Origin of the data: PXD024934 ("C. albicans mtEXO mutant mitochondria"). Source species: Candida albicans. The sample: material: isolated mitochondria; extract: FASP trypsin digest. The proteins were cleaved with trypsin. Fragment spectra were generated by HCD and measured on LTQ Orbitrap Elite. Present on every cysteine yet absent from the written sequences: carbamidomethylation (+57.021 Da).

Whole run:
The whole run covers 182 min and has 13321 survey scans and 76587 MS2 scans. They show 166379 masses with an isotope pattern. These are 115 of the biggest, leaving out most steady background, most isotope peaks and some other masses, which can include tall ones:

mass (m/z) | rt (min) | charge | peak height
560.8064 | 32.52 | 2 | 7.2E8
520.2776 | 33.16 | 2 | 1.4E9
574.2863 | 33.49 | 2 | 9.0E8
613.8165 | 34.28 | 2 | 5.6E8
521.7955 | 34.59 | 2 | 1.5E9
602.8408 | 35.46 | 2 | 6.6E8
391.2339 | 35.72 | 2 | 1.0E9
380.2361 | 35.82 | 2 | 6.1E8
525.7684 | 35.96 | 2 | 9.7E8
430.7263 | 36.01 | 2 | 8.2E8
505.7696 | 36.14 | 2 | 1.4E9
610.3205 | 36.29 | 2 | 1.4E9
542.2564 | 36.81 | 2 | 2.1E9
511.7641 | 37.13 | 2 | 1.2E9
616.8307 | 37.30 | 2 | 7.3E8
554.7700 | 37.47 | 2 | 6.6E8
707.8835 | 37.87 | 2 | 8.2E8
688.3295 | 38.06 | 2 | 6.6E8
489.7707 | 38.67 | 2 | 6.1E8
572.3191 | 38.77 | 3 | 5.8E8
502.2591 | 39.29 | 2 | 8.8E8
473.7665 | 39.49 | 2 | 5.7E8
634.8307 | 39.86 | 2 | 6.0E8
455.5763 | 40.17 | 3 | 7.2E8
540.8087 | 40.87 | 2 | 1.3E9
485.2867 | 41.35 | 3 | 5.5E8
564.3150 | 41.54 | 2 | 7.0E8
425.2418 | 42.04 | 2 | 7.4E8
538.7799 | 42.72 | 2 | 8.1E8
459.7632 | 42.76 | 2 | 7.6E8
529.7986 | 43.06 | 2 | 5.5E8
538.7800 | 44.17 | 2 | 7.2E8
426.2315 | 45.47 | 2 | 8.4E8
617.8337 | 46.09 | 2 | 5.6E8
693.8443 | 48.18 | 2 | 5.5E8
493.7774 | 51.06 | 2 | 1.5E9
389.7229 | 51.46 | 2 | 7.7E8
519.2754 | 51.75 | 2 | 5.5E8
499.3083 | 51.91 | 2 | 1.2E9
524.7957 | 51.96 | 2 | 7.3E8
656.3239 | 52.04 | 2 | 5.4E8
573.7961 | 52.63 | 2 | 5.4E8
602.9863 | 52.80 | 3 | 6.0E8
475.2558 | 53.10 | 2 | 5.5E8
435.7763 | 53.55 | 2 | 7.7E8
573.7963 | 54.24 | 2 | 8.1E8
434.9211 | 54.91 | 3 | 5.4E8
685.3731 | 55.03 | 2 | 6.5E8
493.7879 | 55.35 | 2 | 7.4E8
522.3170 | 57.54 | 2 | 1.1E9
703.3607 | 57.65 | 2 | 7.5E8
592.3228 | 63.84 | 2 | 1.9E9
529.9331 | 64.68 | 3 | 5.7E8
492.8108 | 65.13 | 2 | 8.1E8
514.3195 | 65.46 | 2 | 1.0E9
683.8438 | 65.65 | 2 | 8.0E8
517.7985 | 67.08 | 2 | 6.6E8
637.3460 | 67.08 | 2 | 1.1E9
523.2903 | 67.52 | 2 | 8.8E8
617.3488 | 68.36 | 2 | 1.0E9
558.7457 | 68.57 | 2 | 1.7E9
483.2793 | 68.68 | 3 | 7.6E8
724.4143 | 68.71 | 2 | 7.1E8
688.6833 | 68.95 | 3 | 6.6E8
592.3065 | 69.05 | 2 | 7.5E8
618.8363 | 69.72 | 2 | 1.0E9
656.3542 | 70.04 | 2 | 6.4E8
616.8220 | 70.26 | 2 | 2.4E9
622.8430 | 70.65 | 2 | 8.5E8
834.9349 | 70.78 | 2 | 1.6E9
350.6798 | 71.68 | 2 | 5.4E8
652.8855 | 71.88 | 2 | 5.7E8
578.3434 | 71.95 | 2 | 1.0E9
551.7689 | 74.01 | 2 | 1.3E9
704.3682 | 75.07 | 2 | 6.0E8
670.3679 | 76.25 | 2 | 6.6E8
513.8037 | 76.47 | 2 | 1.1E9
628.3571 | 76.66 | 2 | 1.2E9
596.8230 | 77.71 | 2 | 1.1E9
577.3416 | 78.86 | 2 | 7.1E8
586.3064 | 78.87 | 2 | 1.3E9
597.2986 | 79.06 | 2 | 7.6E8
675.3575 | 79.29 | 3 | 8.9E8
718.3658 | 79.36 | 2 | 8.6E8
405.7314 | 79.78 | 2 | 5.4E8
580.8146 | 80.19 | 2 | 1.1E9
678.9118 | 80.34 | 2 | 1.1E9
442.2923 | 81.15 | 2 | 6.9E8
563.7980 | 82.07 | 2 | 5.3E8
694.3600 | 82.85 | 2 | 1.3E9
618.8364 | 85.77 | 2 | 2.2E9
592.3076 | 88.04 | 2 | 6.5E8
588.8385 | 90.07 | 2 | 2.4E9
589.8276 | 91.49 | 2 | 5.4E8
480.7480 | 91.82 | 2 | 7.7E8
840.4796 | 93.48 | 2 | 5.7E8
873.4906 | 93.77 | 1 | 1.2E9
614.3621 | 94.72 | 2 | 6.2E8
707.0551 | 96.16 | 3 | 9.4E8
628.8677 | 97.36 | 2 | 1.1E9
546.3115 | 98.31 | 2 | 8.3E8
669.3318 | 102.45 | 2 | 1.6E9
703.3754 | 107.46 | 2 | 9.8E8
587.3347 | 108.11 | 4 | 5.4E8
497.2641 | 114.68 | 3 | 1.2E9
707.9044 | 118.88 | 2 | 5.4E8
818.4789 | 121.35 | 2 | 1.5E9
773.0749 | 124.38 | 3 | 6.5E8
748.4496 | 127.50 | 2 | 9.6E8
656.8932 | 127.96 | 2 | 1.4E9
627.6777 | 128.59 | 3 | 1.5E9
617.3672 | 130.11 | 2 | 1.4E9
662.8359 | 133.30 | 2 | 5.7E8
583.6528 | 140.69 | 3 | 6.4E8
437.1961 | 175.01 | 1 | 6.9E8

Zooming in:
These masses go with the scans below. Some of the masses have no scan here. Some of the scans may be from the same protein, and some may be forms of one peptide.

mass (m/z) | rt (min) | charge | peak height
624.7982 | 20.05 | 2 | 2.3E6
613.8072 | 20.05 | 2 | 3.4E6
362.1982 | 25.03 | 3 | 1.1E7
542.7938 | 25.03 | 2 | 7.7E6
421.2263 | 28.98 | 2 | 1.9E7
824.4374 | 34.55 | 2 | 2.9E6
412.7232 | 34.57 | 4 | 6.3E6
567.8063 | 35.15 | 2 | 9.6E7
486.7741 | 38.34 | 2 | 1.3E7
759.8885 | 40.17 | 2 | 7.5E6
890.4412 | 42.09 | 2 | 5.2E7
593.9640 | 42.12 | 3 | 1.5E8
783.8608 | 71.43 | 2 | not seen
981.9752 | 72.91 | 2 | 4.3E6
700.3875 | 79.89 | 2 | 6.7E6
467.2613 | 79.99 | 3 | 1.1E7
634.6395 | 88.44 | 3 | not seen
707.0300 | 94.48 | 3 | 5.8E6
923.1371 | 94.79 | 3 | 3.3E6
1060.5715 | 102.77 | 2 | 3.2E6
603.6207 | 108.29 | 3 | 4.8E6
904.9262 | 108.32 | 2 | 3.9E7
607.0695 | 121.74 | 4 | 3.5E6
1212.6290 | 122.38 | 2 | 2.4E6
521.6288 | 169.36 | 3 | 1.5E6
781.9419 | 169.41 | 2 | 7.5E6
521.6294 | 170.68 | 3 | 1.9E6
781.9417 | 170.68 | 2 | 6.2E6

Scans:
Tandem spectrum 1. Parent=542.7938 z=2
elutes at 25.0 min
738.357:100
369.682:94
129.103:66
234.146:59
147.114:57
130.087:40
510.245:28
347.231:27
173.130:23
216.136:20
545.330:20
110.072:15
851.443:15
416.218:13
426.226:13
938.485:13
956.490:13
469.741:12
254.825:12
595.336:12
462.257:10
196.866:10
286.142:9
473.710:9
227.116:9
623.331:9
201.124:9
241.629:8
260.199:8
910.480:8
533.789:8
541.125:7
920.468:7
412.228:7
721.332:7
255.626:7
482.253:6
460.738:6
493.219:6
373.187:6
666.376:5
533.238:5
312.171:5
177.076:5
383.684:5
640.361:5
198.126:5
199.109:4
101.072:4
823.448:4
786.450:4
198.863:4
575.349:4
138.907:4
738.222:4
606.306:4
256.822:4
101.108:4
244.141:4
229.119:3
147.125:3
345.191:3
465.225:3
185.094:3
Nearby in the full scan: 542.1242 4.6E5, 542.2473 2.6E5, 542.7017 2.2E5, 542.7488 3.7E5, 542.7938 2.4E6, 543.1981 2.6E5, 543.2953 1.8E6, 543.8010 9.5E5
Labelled peaks:
101.108,Imm-K
110.072,Imm-H
129.103,y1-H2O
130.087,y1-NH3
147.114,y1
173.130,internal LS-CO
201.124,internal LS
216.136,y2-H2O
227.116,b2-NH3
229.119,internal LD
234.146,y2
244.141,b2
255.626,b4^2+
312.171,b5^2+
345.191,a3
347.231,y3
369.682,b6^2+
373.187,b3
426.226,b7^2+
460.738,b8-H2O^2+
462.257,y4
469.741,b8^2+
482.253,a4
493.219,b4-NH3
510.245,b4
533.789,p-H2O^2+
575.349,y5
595.336,a5
606.306,b5-NH3
623.331,b5
721.332,b6-NH3
738.357,b6
823.448,a7
851.443,b7
920.468,b8-H2O
Top candidate: SREHLDLSK
ID confidence: 99%

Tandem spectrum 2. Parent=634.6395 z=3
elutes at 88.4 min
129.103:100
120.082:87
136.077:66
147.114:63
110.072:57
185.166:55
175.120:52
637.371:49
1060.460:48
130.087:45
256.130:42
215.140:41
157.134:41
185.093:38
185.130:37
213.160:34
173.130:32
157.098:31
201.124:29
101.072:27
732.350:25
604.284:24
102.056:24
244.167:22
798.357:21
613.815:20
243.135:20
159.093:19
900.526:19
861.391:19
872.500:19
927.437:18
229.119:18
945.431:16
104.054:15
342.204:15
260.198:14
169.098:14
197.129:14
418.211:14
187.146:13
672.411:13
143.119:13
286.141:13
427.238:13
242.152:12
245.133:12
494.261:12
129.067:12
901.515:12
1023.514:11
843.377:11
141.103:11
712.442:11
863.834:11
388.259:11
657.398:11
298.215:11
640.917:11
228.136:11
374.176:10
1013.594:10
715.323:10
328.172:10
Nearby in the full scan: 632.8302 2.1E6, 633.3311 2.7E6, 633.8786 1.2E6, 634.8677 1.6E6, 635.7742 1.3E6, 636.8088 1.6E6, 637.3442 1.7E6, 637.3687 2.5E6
Labelled peaks: none made
Top candidate: unidentified

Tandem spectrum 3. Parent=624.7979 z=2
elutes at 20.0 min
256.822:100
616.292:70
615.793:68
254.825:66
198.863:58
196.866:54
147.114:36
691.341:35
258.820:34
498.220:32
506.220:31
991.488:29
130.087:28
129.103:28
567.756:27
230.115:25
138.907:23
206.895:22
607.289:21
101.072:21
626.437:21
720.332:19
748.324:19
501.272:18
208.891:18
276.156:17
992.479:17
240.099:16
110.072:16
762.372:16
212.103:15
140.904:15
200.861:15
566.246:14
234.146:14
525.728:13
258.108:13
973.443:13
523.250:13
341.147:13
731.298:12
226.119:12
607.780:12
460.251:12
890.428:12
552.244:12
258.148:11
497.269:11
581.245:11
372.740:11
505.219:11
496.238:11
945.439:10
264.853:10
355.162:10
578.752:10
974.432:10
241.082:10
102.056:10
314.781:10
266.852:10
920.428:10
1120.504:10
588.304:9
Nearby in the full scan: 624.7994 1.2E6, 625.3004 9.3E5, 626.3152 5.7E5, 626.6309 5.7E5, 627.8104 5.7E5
Labelled peaks: none made
Top candidate: unassigned

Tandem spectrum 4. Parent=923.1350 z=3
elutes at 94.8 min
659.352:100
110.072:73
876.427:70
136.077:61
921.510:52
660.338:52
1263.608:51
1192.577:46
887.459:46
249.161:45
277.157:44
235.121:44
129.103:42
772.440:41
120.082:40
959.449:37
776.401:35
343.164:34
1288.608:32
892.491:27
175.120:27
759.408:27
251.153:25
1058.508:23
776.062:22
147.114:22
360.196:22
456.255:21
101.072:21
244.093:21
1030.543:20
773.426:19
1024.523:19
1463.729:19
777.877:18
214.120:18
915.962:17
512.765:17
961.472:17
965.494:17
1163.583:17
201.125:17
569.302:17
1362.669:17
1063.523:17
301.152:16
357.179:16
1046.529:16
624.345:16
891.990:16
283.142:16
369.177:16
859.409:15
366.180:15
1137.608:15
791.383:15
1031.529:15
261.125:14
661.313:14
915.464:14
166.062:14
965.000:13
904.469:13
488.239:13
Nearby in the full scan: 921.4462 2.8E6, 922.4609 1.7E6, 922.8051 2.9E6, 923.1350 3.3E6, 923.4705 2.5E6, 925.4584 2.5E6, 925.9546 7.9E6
Labelled peaks:
110.072,Imm-H
136.077,Imm-Y
175.120,y1
249.161,a2
277.157,b2
283.142,internal VSN-H2O
301.152,internal VSN
366.180,internal DLH
488.239,b8-H2O^2+
512.765,y9^2+
569.302,y10^2+
659.352,y6
772.440,y7
776.062,y21^3+
776.401,y21^3+ iso1
887.459,y8
915.464,y17^2+
915.962,y17^2+ iso1
965.000,y18^2+
965.494,y18^2+ iso1
1024.523,y9
1046.529,y19^2+
1137.608,y10
1163.583,y21^2+
Top candidate: IYYPHYVGHNVGLDLHDIPSVSNR at M+2
ID confidence: 80%
Alternative assignments: IYYPHYVGHN(+0.98)VGLDLHDIPSVSNR at M+1, probability 10%
A deamidated peptide is hard to tell from a heavier isotope of the unmodified one.

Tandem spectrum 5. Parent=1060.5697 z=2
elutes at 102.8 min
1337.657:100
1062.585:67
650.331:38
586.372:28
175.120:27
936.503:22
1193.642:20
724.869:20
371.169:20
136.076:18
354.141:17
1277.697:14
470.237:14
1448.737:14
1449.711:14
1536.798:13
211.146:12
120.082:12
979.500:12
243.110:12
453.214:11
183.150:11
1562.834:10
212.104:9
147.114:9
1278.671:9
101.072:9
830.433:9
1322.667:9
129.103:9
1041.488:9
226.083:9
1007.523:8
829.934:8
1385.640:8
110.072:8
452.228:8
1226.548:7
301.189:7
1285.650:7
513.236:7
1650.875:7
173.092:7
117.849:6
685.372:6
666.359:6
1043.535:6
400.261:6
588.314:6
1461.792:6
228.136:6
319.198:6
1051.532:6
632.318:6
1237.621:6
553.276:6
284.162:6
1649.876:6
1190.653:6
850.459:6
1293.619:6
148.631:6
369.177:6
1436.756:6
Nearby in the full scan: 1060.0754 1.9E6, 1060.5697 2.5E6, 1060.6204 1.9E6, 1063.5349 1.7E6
Labelled peaks:
101.072,a1
110.072,Imm-H
129.103,y1-H2O
136.076,Imm-Y
147.114,y1
226.083,b2-NH3
243.110,b2
284.162,y3-NH3
301.189,y3
354.141,b3-NH3
371.169,b3
452.228,b4-H2O
453.214,b4-NH3
470.237,b4
553.276,y5
588.314,y11-H2O^2+
632.318,y6-H2O
650.331,y6
666.359,b6-H2O
1193.642,b11
1322.667,y12
1536.798,y14
1649.876,y15
1650.875,y15 iso1
Top candidate: QNQVITIEPGLYIPHDGPK at M+1
ID confidence: 98%

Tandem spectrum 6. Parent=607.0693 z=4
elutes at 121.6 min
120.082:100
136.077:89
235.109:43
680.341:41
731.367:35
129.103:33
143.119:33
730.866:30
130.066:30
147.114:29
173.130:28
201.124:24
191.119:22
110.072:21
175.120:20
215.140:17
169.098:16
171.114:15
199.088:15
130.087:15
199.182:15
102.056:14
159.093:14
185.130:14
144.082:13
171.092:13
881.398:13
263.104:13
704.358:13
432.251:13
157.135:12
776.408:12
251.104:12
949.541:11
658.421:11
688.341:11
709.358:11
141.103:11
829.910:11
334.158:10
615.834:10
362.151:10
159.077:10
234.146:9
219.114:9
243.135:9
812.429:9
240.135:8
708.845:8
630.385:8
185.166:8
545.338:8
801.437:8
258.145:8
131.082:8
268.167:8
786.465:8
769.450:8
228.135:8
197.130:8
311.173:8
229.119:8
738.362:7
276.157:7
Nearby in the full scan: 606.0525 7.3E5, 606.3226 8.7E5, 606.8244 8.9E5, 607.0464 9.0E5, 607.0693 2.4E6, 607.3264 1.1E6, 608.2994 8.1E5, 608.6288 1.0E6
Labelled peaks:
102.056,Imm-E
110.072,Imm-H
120.082,Imm-F
129.103,y1-H2O
130.087,y1-NH3
147.114,y1
173.130,a2
201.124,b2
268.167,internal PAV
881.398,y8
Top candidate: LSPAVELLLHENNISNEDAFAK at M+1
ID confidence: 50%

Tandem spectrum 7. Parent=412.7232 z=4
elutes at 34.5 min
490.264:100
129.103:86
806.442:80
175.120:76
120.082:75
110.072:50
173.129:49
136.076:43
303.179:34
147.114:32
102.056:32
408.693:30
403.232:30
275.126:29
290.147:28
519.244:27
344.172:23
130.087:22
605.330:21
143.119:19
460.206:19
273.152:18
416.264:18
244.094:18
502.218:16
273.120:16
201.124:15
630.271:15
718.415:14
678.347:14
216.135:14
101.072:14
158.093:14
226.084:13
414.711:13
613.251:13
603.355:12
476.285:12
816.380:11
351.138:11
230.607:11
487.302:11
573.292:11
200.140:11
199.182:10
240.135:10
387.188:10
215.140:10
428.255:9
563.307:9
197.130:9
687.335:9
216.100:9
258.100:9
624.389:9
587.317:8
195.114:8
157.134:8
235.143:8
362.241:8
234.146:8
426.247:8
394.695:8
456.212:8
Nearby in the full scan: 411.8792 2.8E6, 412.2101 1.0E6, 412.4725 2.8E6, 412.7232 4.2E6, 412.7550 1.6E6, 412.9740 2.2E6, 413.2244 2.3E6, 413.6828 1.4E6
Labelled peaks:
101.072,Imm-Q
102.056,Imm-E
110.072,Imm-H
129.103,y1-H2O
130.087,y1-NH3
147.114,y1
230.607,b4^2+
275.126,b2
344.172,b6^2+
362.241,y3
408.693,b7^2+
460.206,b4
476.285,y4
573.292,b5
587.317,y5-H2O
605.330,y5
687.335,b6
718.415,y6
816.380,b7
Top candidate: HHQGINEIIENSKK at M+1
ID confidence: 98%

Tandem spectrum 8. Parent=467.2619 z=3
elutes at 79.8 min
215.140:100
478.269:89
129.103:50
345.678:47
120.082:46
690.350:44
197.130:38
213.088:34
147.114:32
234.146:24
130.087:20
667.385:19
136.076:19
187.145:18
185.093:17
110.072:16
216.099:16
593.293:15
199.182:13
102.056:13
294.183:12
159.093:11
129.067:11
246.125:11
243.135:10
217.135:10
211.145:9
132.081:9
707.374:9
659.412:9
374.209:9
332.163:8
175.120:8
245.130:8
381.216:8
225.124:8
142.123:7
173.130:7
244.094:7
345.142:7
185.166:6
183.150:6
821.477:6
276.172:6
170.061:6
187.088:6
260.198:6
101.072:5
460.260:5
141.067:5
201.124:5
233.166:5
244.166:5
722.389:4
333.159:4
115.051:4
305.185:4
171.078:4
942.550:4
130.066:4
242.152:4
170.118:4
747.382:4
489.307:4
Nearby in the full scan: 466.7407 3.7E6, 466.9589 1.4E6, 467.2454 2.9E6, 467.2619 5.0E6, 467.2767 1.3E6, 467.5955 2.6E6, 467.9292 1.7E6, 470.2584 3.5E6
Labelled peaks:
102.056,Imm-E
120.082,Imm-F
129.103,y1-H2O
130.087,y1-NH3
136.076,Imm-Y
147.114,y1
187.145,a2
197.130,b2-H2O
215.140,b2
276.172,y2-H2O
294.183,y2
345.142,internal TNE
374.209,internal PLY
667.385,y5
942.550,y7
Top candidate: ITNEFKPLYFK
ID confidence: 99%
Apparently also in the isolation window: ELPDPFSK [z=2] - y2 234.146, b2 243.135, y3 381.216, y4 478.269, y5 593.293, y6 690.350

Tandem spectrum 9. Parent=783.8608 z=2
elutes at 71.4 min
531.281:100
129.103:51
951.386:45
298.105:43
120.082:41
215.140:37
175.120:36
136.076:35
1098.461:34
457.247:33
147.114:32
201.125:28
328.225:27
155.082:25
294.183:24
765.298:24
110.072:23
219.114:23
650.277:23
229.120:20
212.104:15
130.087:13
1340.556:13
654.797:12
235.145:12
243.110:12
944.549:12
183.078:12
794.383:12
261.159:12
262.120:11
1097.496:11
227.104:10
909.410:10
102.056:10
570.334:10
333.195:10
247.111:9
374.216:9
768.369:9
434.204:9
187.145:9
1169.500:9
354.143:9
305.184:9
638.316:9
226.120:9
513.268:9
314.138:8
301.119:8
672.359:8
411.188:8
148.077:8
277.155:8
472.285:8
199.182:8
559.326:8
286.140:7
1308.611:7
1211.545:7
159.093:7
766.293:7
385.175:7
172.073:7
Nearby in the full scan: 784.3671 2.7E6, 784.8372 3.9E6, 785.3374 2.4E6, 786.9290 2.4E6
Labelled peaks:
120.082,Imm-F
159.093,Imm-W
175.120,y1
374.216,y3
654.797,y12^2+
794.383,y7
909.410,y8
1097.496,y10
1211.545,y11
Top candidate: AWPNSTDGFTDAQR at M+1
ID confidence: 85%

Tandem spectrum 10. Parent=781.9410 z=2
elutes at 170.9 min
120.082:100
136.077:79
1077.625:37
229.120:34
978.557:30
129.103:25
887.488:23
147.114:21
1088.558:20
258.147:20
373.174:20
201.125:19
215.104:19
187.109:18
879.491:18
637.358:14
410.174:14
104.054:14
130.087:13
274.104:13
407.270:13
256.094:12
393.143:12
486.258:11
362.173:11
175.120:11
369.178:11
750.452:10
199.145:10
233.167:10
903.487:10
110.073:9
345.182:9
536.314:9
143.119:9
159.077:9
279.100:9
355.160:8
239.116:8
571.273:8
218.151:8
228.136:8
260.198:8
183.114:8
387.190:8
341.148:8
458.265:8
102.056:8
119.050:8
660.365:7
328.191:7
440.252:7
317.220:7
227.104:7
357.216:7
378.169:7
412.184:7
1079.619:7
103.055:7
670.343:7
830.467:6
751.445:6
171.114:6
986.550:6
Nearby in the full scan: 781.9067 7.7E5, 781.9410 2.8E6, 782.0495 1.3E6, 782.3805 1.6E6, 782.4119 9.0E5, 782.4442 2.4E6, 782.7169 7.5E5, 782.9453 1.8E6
Labelled peaks:
102.056,Imm-E
120.082,Imm-F
129.103,y1-H2O
130.087,y1-NH3
147.114,y1
201.125,a2
229.120,b2
256.094,internal DTG-H2O
258.147,internal TGV
260.198,y2
274.104,internal DTG
328.191,internal VVE
357.216,internal TGVV
369.178,b4-H2O
373.174,internal DTGV
378.169,internal TEF
387.190,b4
407.270,y3
440.252,y7^2+
458.265,a5
486.258,b5
536.314,y4
637.358,y5
750.452,y6
879.491,y7
978.557,y8
1077.625,y9
Top candidate: IDTGVVVELTEFLK
ID confidence: 99%
Apparently also in the isolation window: YDNLPENAFYMVGGIEDVVAK [z=3] - y2 218.151, b2 279.100, y3 317.220, b3 393.143, y6 660.365, y8 830.467, y9 887.488

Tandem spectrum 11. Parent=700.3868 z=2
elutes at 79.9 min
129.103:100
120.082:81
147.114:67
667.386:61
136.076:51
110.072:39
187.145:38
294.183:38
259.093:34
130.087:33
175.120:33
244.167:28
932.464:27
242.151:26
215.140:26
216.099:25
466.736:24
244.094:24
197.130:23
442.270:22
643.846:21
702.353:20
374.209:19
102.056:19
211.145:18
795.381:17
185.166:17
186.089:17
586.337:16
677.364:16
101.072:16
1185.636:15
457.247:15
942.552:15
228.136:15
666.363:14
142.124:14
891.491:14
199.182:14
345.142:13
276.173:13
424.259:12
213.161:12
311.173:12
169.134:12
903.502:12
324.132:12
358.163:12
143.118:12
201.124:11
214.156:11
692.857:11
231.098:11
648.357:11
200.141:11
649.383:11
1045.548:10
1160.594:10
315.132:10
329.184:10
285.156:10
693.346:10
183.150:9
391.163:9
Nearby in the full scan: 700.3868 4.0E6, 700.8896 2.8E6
Same neutral mass as scan 8, at another charge and at about the same time. Recurring here: that scan's b2, y1, y2, y5 and y7.
Labelled peaks:
102.056,Imm-E
120.082,Imm-F
129.103,y1-H2O
130.087,y1-NH3
136.076,Imm-Y
147.114,y1
187.145,a2
197.130,b2-H2O
215.140,b2
276.173,y2-H2O
294.183,y2
311.173,b3-H2O
329.184,b3
345.142,internal TNE
374.209,internal PLY
391.163,internal NEF
457.247,y3
643.846,y10^2+
667.386,y5
942.552,y7
1185.636,y9
Top candidate: ITNEFKPLYFK
ID confidence: 99%

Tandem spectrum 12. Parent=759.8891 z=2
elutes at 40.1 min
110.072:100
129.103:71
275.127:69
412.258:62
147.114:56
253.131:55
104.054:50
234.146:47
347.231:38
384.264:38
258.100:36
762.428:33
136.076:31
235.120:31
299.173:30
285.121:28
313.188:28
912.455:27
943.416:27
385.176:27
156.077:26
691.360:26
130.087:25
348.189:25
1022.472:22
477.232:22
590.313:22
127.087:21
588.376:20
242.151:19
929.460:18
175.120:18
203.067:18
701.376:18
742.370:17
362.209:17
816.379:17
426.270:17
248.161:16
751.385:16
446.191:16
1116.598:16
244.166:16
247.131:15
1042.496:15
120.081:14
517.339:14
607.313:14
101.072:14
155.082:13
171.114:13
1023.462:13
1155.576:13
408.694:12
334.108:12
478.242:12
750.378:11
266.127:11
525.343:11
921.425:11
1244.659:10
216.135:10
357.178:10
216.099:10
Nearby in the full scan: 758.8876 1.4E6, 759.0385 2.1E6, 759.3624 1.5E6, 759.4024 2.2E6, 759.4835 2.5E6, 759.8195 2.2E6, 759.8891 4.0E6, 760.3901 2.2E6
Labelled peaks:
101.072,Imm-Q
110.072,Imm-H
129.103,y1-H2O
130.087,y1-NH3
147.114,y1
216.135,y2-H2O
234.146,y2
247.131,a2
275.127,b2
299.173,internal QGI
348.189,y3
357.178,internal INE
385.176,b3-H2O
408.694,b7^2+
477.232,y4
590.313,y5
691.360,y12^2+
751.385,p-NH3^2+
816.379,b7
929.460,b8
1116.598,y10
1244.659,y11
Top candidate: HHQGINEIIENSK
ID confidence: 99%

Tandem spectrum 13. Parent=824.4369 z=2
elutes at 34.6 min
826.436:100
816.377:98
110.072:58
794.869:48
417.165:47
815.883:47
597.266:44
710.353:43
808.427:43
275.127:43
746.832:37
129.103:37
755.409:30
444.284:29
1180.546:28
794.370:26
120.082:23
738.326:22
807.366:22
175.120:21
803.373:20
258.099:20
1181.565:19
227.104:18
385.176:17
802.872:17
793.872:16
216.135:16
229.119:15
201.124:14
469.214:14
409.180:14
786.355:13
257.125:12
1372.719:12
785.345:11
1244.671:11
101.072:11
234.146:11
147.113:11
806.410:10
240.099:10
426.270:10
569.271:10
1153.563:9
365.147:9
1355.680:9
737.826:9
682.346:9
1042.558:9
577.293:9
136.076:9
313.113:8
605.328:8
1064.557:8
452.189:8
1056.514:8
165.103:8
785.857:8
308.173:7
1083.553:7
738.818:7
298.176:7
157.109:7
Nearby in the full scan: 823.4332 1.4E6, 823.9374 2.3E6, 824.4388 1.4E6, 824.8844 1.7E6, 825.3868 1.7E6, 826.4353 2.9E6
Labelled peaks:
101.072,Imm-Q
110.072,Imm-H
129.103,y1-H2O
147.113,y1
275.127,b2
385.176,b3-H2O
577.293,b10-H2O^2+
605.328,y5
755.409,y13^2+
816.377,b7
1042.558,b9
Top candidate: HHQGINEIIENSKK at M+1
ID confidence: 75%

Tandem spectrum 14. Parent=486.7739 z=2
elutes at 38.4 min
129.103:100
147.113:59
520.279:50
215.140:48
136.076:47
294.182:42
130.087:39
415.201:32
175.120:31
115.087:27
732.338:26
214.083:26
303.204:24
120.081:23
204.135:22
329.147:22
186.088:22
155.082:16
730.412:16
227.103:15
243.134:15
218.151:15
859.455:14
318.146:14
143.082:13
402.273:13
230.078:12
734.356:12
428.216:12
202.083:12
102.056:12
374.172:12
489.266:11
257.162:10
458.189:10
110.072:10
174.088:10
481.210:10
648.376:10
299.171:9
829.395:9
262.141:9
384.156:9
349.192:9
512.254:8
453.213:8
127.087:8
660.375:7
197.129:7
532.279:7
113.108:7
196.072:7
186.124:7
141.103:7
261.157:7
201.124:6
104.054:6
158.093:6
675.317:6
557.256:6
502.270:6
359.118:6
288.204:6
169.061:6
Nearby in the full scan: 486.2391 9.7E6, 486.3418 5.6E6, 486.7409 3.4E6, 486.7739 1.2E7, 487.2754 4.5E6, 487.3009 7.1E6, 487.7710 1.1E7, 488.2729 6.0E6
Labelled peaks:
102.056,Imm-E
129.103,y1-H2O
130.087,y1-NH3
147.113,y1
186.124,y2-H2O
204.135,y2
215.140,a2
243.134,b2
303.204,y3
329.147,internal DNV
359.118,internal EDN
402.273,y4
428.216,internal DNVV
458.189,internal EDNV
730.412,y7
859.455,y8
Top candidate: IEDNVVVGK
ID confidence: 99%

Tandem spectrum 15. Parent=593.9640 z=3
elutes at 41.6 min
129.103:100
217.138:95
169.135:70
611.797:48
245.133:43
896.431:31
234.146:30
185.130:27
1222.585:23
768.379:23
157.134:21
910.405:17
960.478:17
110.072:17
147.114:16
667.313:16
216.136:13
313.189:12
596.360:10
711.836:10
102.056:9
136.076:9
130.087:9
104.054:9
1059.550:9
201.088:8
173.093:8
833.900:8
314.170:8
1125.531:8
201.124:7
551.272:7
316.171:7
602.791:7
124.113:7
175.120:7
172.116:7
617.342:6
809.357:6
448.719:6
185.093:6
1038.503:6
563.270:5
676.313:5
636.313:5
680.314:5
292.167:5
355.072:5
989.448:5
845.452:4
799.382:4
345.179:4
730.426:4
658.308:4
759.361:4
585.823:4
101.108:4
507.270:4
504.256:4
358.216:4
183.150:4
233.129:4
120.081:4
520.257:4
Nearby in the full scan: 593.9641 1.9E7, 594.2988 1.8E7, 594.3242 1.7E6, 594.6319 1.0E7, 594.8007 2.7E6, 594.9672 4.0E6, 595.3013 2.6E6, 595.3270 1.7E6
Labelled peaks:
101.108,Imm-K
102.056,Imm-E
104.054,Imm-M
129.103,y1-H2O
130.087,y1-NH3
147.114,y1
157.134,internal LA-CO
173.093,y3-H2O^2+
185.093,internal PS
185.130,internal LA
201.088,internal AE
216.136,y2-H2O
217.138,a2
234.146,y2
245.133,b2
313.189,internal PSK
314.170,internal LAE
316.171,internal MLA
345.179,y3-H2O
358.216,b3
551.272,y5
563.270,y10^2+
602.791,y11-H2O^2+
611.797,y11^2+
667.313,y12-H2O^2+
676.313,y12^2+
680.314,y6
711.836,y13^2+
768.379,y14^2+
809.357,y7
833.900,y15^2+
910.405,y8
1038.503,y9
1125.531,y10
1222.585,y11
Top candidate: IMLAEPSKTEESTESK
ID confidence: 99%

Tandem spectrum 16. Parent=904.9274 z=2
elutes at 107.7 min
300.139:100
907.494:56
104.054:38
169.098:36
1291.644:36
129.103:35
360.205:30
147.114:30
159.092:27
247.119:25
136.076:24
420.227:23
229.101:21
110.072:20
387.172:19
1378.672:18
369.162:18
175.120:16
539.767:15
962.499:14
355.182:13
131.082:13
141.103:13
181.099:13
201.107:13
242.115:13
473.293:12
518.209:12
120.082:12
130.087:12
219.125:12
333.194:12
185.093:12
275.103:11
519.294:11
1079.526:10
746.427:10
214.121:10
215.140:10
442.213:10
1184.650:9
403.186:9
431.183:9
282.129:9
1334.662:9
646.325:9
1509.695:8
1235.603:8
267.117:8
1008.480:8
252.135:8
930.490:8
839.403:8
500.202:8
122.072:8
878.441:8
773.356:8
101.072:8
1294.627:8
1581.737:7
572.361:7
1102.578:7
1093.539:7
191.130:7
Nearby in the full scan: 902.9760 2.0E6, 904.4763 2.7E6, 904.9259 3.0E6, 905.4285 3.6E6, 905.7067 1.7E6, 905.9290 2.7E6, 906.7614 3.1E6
Labelled peaks:
104.054,Imm-M
129.103,y1-H2O
130.087,y1-NH3
141.103,internal PA-CO
147.114,y1
159.092,Imm-W
169.098,internal PA
185.093,internal SP
201.107,a2
229.101,b2
282.129,b3-H2O
300.139,b3
333.194,y2
387.172,internal PAMS
403.186,a4
420.227,y3
431.183,b4
500.202,b5-H2O
518.209,b5
519.294,y4
646.325,y12^2+
746.427,y7
839.403,y16^2+
962.499,y9
1093.539,y10
1291.644,y12
1378.672,y13
Top candidate: MPAMSPTMSEGGIVSWK
ID confidence: 99%

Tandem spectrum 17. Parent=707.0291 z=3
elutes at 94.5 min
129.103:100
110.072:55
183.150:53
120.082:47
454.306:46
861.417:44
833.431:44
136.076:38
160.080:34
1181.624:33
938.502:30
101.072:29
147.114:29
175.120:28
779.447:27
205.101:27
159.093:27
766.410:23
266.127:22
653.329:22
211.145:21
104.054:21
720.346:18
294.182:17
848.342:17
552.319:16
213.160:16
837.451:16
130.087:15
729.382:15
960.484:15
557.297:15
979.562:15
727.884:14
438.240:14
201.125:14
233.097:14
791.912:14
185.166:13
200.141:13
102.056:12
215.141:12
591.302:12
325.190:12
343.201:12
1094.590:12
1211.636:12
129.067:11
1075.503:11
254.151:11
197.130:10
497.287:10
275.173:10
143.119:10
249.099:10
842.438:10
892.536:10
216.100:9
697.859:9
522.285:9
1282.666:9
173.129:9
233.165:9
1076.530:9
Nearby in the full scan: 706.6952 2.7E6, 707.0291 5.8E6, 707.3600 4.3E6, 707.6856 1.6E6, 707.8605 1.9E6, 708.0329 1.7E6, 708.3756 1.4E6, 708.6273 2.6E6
Labelled peaks:
102.056,Imm-E
120.082,Imm-F
129.103,y1-H2O
130.087,y1-NH3
147.114,y1
211.145,b2-NH3
522.285,y9^2+
591.302,y5
720.346,y6
833.431,y7
960.484,b10
1075.503,b11
Top candidate: VKPGDTFSAGDPILEVETDK at M+1
ID confidence: 90%

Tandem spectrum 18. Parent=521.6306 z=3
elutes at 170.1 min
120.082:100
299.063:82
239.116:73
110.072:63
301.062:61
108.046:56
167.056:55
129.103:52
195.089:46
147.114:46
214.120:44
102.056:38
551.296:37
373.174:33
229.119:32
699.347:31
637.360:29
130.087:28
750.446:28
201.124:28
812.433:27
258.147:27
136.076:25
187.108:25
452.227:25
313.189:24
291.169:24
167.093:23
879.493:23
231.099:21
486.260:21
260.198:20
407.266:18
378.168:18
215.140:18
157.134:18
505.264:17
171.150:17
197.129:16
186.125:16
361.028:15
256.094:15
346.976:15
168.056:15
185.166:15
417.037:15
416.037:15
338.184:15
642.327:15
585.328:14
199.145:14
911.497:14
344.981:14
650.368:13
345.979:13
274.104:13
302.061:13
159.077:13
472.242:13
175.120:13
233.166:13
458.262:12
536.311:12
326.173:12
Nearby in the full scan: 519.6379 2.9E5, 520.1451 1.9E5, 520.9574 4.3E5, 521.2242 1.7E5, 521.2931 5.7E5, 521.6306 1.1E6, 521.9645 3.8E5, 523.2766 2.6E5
Same neutral mass as scan 10, at another charge. Shared peaks include scan 10's b5, y1, y2, y3, y4, y5, y6 and y7.
Labelled peaks:
102.056,Imm-E
120.082,Imm-F
129.103,y1-H2O
130.087,y1-NH3
147.114,y1
201.124,a2
229.119,b2
256.094,internal DTG-H2O
258.147,internal TGV
260.198,y2
274.104,internal DTG
373.174,internal DTGV
378.168,internal TEF
407.266,y3
458.262,a5
486.260,b5
536.311,y4
585.328,b6
637.360,y5
750.446,y6
879.493,y7
Top candidate: IDTGVVVELTEFLK
ID confidence: 99%
Apparently also in the isolation window: THVNVVVIGHVDSGK [z=3] - b2 239.116, y3 291.169, b3 338.184, b4 452.227, y5 505.264, b5 551.296, y6 642.327, b6 650.368, y7 699.347, y8 812.433, y9 911.497

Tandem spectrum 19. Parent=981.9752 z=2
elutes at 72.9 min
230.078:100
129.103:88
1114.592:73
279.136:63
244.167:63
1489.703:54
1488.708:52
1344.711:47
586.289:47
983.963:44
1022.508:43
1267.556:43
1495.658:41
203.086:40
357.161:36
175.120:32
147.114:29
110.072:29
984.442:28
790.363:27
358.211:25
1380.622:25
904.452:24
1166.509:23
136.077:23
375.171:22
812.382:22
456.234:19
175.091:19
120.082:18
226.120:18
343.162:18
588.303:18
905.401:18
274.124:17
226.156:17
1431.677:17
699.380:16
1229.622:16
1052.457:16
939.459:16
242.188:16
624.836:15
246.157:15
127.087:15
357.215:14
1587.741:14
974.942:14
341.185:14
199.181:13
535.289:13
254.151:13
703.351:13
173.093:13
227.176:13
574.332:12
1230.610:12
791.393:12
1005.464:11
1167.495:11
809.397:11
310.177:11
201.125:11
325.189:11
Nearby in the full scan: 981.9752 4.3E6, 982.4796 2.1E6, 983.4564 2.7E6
Labelled peaks:
175.091,a2
175.120,y1
203.086,b2
246.157,y2
274.124,b3
325.189,internal PIN
357.161,b4-H2O
375.171,b4
456.234,b5-H2O
574.332,y5
904.452,y8
1114.592,y10
1229.622,y11
1431.677,y13
1488.708,y14
1489.703,y14 iso1
1587.741,y15
Top candidate: AMATVGSDDPINSENTLAR at M+1
ID confidence: 99%

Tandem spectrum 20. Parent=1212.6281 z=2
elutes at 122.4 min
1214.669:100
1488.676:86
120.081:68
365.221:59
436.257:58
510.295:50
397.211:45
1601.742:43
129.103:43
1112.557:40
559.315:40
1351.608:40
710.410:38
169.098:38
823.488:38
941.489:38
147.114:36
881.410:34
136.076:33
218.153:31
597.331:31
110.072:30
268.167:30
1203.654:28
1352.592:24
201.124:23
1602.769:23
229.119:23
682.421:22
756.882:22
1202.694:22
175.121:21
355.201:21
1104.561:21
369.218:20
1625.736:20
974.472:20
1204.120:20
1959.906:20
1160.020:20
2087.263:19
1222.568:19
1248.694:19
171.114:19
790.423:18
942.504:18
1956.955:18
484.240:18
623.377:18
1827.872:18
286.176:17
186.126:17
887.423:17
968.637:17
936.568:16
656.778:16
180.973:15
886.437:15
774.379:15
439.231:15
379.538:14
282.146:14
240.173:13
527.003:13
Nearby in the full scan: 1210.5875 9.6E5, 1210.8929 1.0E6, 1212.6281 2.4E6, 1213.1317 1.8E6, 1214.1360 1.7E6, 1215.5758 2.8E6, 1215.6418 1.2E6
Labelled peaks:
110.072,Imm-H
120.081,Imm-F
129.103,y1-H2O
147.114,y1
169.098,internal PA
171.114,internal AV
201.124,b2
218.153,y2
229.119,internal VE
268.167,internal PAV
355.201,internal SPAV
365.221,y3
369.218,b4
397.211,internal PAVE
436.257,y4
510.295,internal PAVEL
597.331,b6
623.377,internal PAVELL
682.421,a7
710.410,b7
823.488,b8
881.410,y8
936.568,b9
1112.557,y20^2+
1202.694,b11
1204.120,p-NH3^2+
1222.568,y11
1351.608,y12
1488.676,y13
1601.742,y14
1956.955,y17
Top candidate: LSPAVELLLHENNISNEDAFAK
ID confidence: 99%

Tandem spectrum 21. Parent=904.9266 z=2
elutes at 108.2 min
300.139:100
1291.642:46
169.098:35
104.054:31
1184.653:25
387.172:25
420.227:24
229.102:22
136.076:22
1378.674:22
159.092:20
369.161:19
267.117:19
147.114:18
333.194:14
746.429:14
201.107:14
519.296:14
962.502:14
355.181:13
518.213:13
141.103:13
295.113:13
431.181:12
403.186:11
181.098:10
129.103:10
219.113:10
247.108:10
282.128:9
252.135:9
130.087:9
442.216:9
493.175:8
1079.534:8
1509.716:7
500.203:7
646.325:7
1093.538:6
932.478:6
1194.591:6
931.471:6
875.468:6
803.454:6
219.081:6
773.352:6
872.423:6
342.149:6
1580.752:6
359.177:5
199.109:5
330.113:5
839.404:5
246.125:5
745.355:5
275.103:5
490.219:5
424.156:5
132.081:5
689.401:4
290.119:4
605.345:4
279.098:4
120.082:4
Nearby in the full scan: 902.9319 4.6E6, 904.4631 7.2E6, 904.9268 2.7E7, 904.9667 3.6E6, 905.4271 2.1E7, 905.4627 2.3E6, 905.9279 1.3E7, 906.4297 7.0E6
Same precursor as scan 16. The peaks in common include that scan's y4, y7, y9, y10, y12, y12^2+, y13 and y16^2+.
Labelled peaks:
104.054,Imm-M
129.103,y1-H2O
130.087,y1-NH3
141.103,internal PA-CO
147.114,y1
159.092,Imm-W
169.098,internal PA
181.098,internal PT-H2O
199.109,internal PT
201.107,a2
219.081,internal MS
229.102,b2
282.128,b3-H2O
290.119,internal AMS
300.139,b3
333.194,y2
387.172,internal PAMS
403.186,a4
420.227,y3
431.181,b4
490.219,a5
500.203,b5-H2O
518.213,b5
519.296,y4
646.325,y12^2+
689.401,y6
746.429,y7
839.404,y16^2+
875.468,y8
962.502,y9
1093.538,y10
1194.591,y11
1291.642,y12
1378.674,y13
1509.716,y14
1580.752,y15
Top candidate: MPAMSPTMSEGGIVSWK
ID confidence: 99%

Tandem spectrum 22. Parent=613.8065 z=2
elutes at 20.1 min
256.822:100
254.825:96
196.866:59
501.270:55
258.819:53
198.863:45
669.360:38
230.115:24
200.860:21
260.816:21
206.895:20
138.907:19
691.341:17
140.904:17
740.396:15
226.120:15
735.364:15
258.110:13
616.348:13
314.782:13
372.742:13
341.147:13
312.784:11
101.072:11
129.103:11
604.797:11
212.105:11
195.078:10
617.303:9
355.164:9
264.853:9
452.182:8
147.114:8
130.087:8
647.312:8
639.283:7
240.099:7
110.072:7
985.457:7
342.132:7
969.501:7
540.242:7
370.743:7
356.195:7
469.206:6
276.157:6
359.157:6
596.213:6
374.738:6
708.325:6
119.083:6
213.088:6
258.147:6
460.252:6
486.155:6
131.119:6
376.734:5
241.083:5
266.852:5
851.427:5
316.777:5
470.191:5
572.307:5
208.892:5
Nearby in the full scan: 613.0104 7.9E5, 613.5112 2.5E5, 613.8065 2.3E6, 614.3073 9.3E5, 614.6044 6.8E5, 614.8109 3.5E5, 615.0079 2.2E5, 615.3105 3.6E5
Labelled peaks:
101.072,a1
129.103,y1-H2O
130.087,y1-NH3
147.114,y1
230.115,a2
240.099,b2-H2O
241.083,b2-NH3
258.110,b2
258.147,y2-H2O
276.157,y2
341.147,b3-H2O
342.132,b3-NH3
355.164,internal PQE
359.157,b3
469.206,b4-H2O
470.191,b4-NH3
501.270,y4
540.242,b5-H2O
572.307,y5
604.797,p-H2O^2+
669.360,y6
740.396,y7
851.427,y8-NH3
969.501,y9
Top candidate: QETQAPAPQEK
ID confidence: 99%

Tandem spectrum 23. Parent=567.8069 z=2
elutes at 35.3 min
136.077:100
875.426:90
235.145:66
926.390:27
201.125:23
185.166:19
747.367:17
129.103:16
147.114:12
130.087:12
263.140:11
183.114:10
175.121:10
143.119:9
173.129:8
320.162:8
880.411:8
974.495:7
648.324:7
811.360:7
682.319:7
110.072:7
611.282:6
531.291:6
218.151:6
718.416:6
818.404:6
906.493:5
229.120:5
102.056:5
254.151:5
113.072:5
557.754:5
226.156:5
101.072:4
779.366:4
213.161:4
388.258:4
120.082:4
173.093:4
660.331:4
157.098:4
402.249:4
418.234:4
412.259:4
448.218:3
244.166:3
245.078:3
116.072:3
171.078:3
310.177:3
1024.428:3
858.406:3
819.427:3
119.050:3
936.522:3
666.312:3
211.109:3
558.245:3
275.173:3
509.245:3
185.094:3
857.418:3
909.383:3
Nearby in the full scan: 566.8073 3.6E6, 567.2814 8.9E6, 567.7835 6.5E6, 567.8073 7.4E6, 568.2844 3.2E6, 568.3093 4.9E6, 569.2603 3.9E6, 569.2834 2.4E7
Labelled peaks:
101.072,Imm-Q
102.056,a1
129.103,y1-H2O
130.087,y1-NH3
147.114,y1
201.125,a2
211.109,b2-H2O
229.120,b2
275.173,y2
388.258,y3
718.416,y7
906.493,y9
Top candidate: EVSTGSSVLQK
ID confidence: 80%

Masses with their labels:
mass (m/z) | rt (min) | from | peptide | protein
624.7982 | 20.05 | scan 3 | no label | -
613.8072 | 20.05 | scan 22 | QETQAPAPQEK | PDX1
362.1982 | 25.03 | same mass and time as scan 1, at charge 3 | SREHLDLSK | PDX1
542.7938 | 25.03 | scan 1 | SREHLDLSK | PDX1
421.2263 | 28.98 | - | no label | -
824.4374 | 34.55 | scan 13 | HHQGINEIIENSKK at M+1 (uncertain) | Aminopeptidase (Q5AEB4), if the peptide is right
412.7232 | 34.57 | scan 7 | HHQGINEIIENSKK at M+1 | Aminopeptidase (Q5AEB4)
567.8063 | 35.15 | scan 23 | EVSTGSSVLQK (uncertain) | PDX1, if the peptide is right
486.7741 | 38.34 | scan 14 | IEDNVVVGK | Aminopeptidase (Q5AEB4)
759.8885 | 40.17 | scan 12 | HHQGINEIIENSK | Aminopeptidase (Q5AEB4)
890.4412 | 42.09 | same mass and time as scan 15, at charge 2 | IMLAEPSKTEESTESK | PDX1
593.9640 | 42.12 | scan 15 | IMLAEPSKTEESTESK | PDX1
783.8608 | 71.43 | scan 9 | AWPNSTDGFTDAQR at M+1 | Aminopeptidase (Q5AEB4)
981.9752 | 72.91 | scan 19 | AMATVGSDDPINSENTLAR at M+1 | Aminopeptidase (Q5AEB4)
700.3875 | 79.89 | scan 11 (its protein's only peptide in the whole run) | ITNEFKPLYFK | Uncharacterized protein (Q5AKW1) (rests on one peptide)
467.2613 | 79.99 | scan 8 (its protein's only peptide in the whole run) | ITNEFKPLYFK | Uncharacterized protein (Q5AKW1) (rests on one peptide)
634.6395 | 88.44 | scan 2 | no label | -
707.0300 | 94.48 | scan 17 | VKPGDTFSAGDPILEVETDK at M+1 | PDX1
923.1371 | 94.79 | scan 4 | IYYPHYVGHNVGLDLHDIPSVSNR at M+2 (uncertain) | Aminopeptidase (Q5AEB4)
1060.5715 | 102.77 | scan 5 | QNQVITIEPGLYIPHDGPK at M+1 | Aminopeptidase (Q5AEB4)
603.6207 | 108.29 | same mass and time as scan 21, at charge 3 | MPAMSPTMSEGGIVSWK | PDX1
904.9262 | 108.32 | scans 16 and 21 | MPAMSPTMSEGGIVSWK | PDX1
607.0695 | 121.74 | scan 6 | LSPAVELLLHENNISNEDAFAK at M+1 (uncertain) | PDX1, if the peptide is right
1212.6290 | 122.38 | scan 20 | LSPAVELLLHENNISNEDAFAK | PDX1
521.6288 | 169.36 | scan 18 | IDTGVVVELTEFLK | PDX1
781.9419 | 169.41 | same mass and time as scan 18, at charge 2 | IDTGVVVELTEFLK | PDX1
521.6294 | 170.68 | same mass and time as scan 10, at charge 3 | IDTGVVVELTEFLK | PDX1
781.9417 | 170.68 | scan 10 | IDTGVVVELTEFLK | PDX1

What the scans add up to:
- Scans 1, 10, 15, 16, 17, 18, 20, 21 and 22: 7 peptides of Dihydrolipoamide dehydrogenase-binding protein of pyruvate dehydrogenase complex (PDX1, Q5AKV6). These scans cover residues 31-67, 121-131, 166-187 and 209-247 of its 417 residues. Scans 6 and 23 may belong here too.
- Scans 4, 5, 7, 9, 12, 14 and 19: 7 peptides of Aminopeptidase (CAALFM_C303560WA, Q5AEB4). These scans cover residues 200-213, 251-269, 331-344, 401-424, 429-447 and 456-464 of its 490 residues. Scan 13 may belong here too.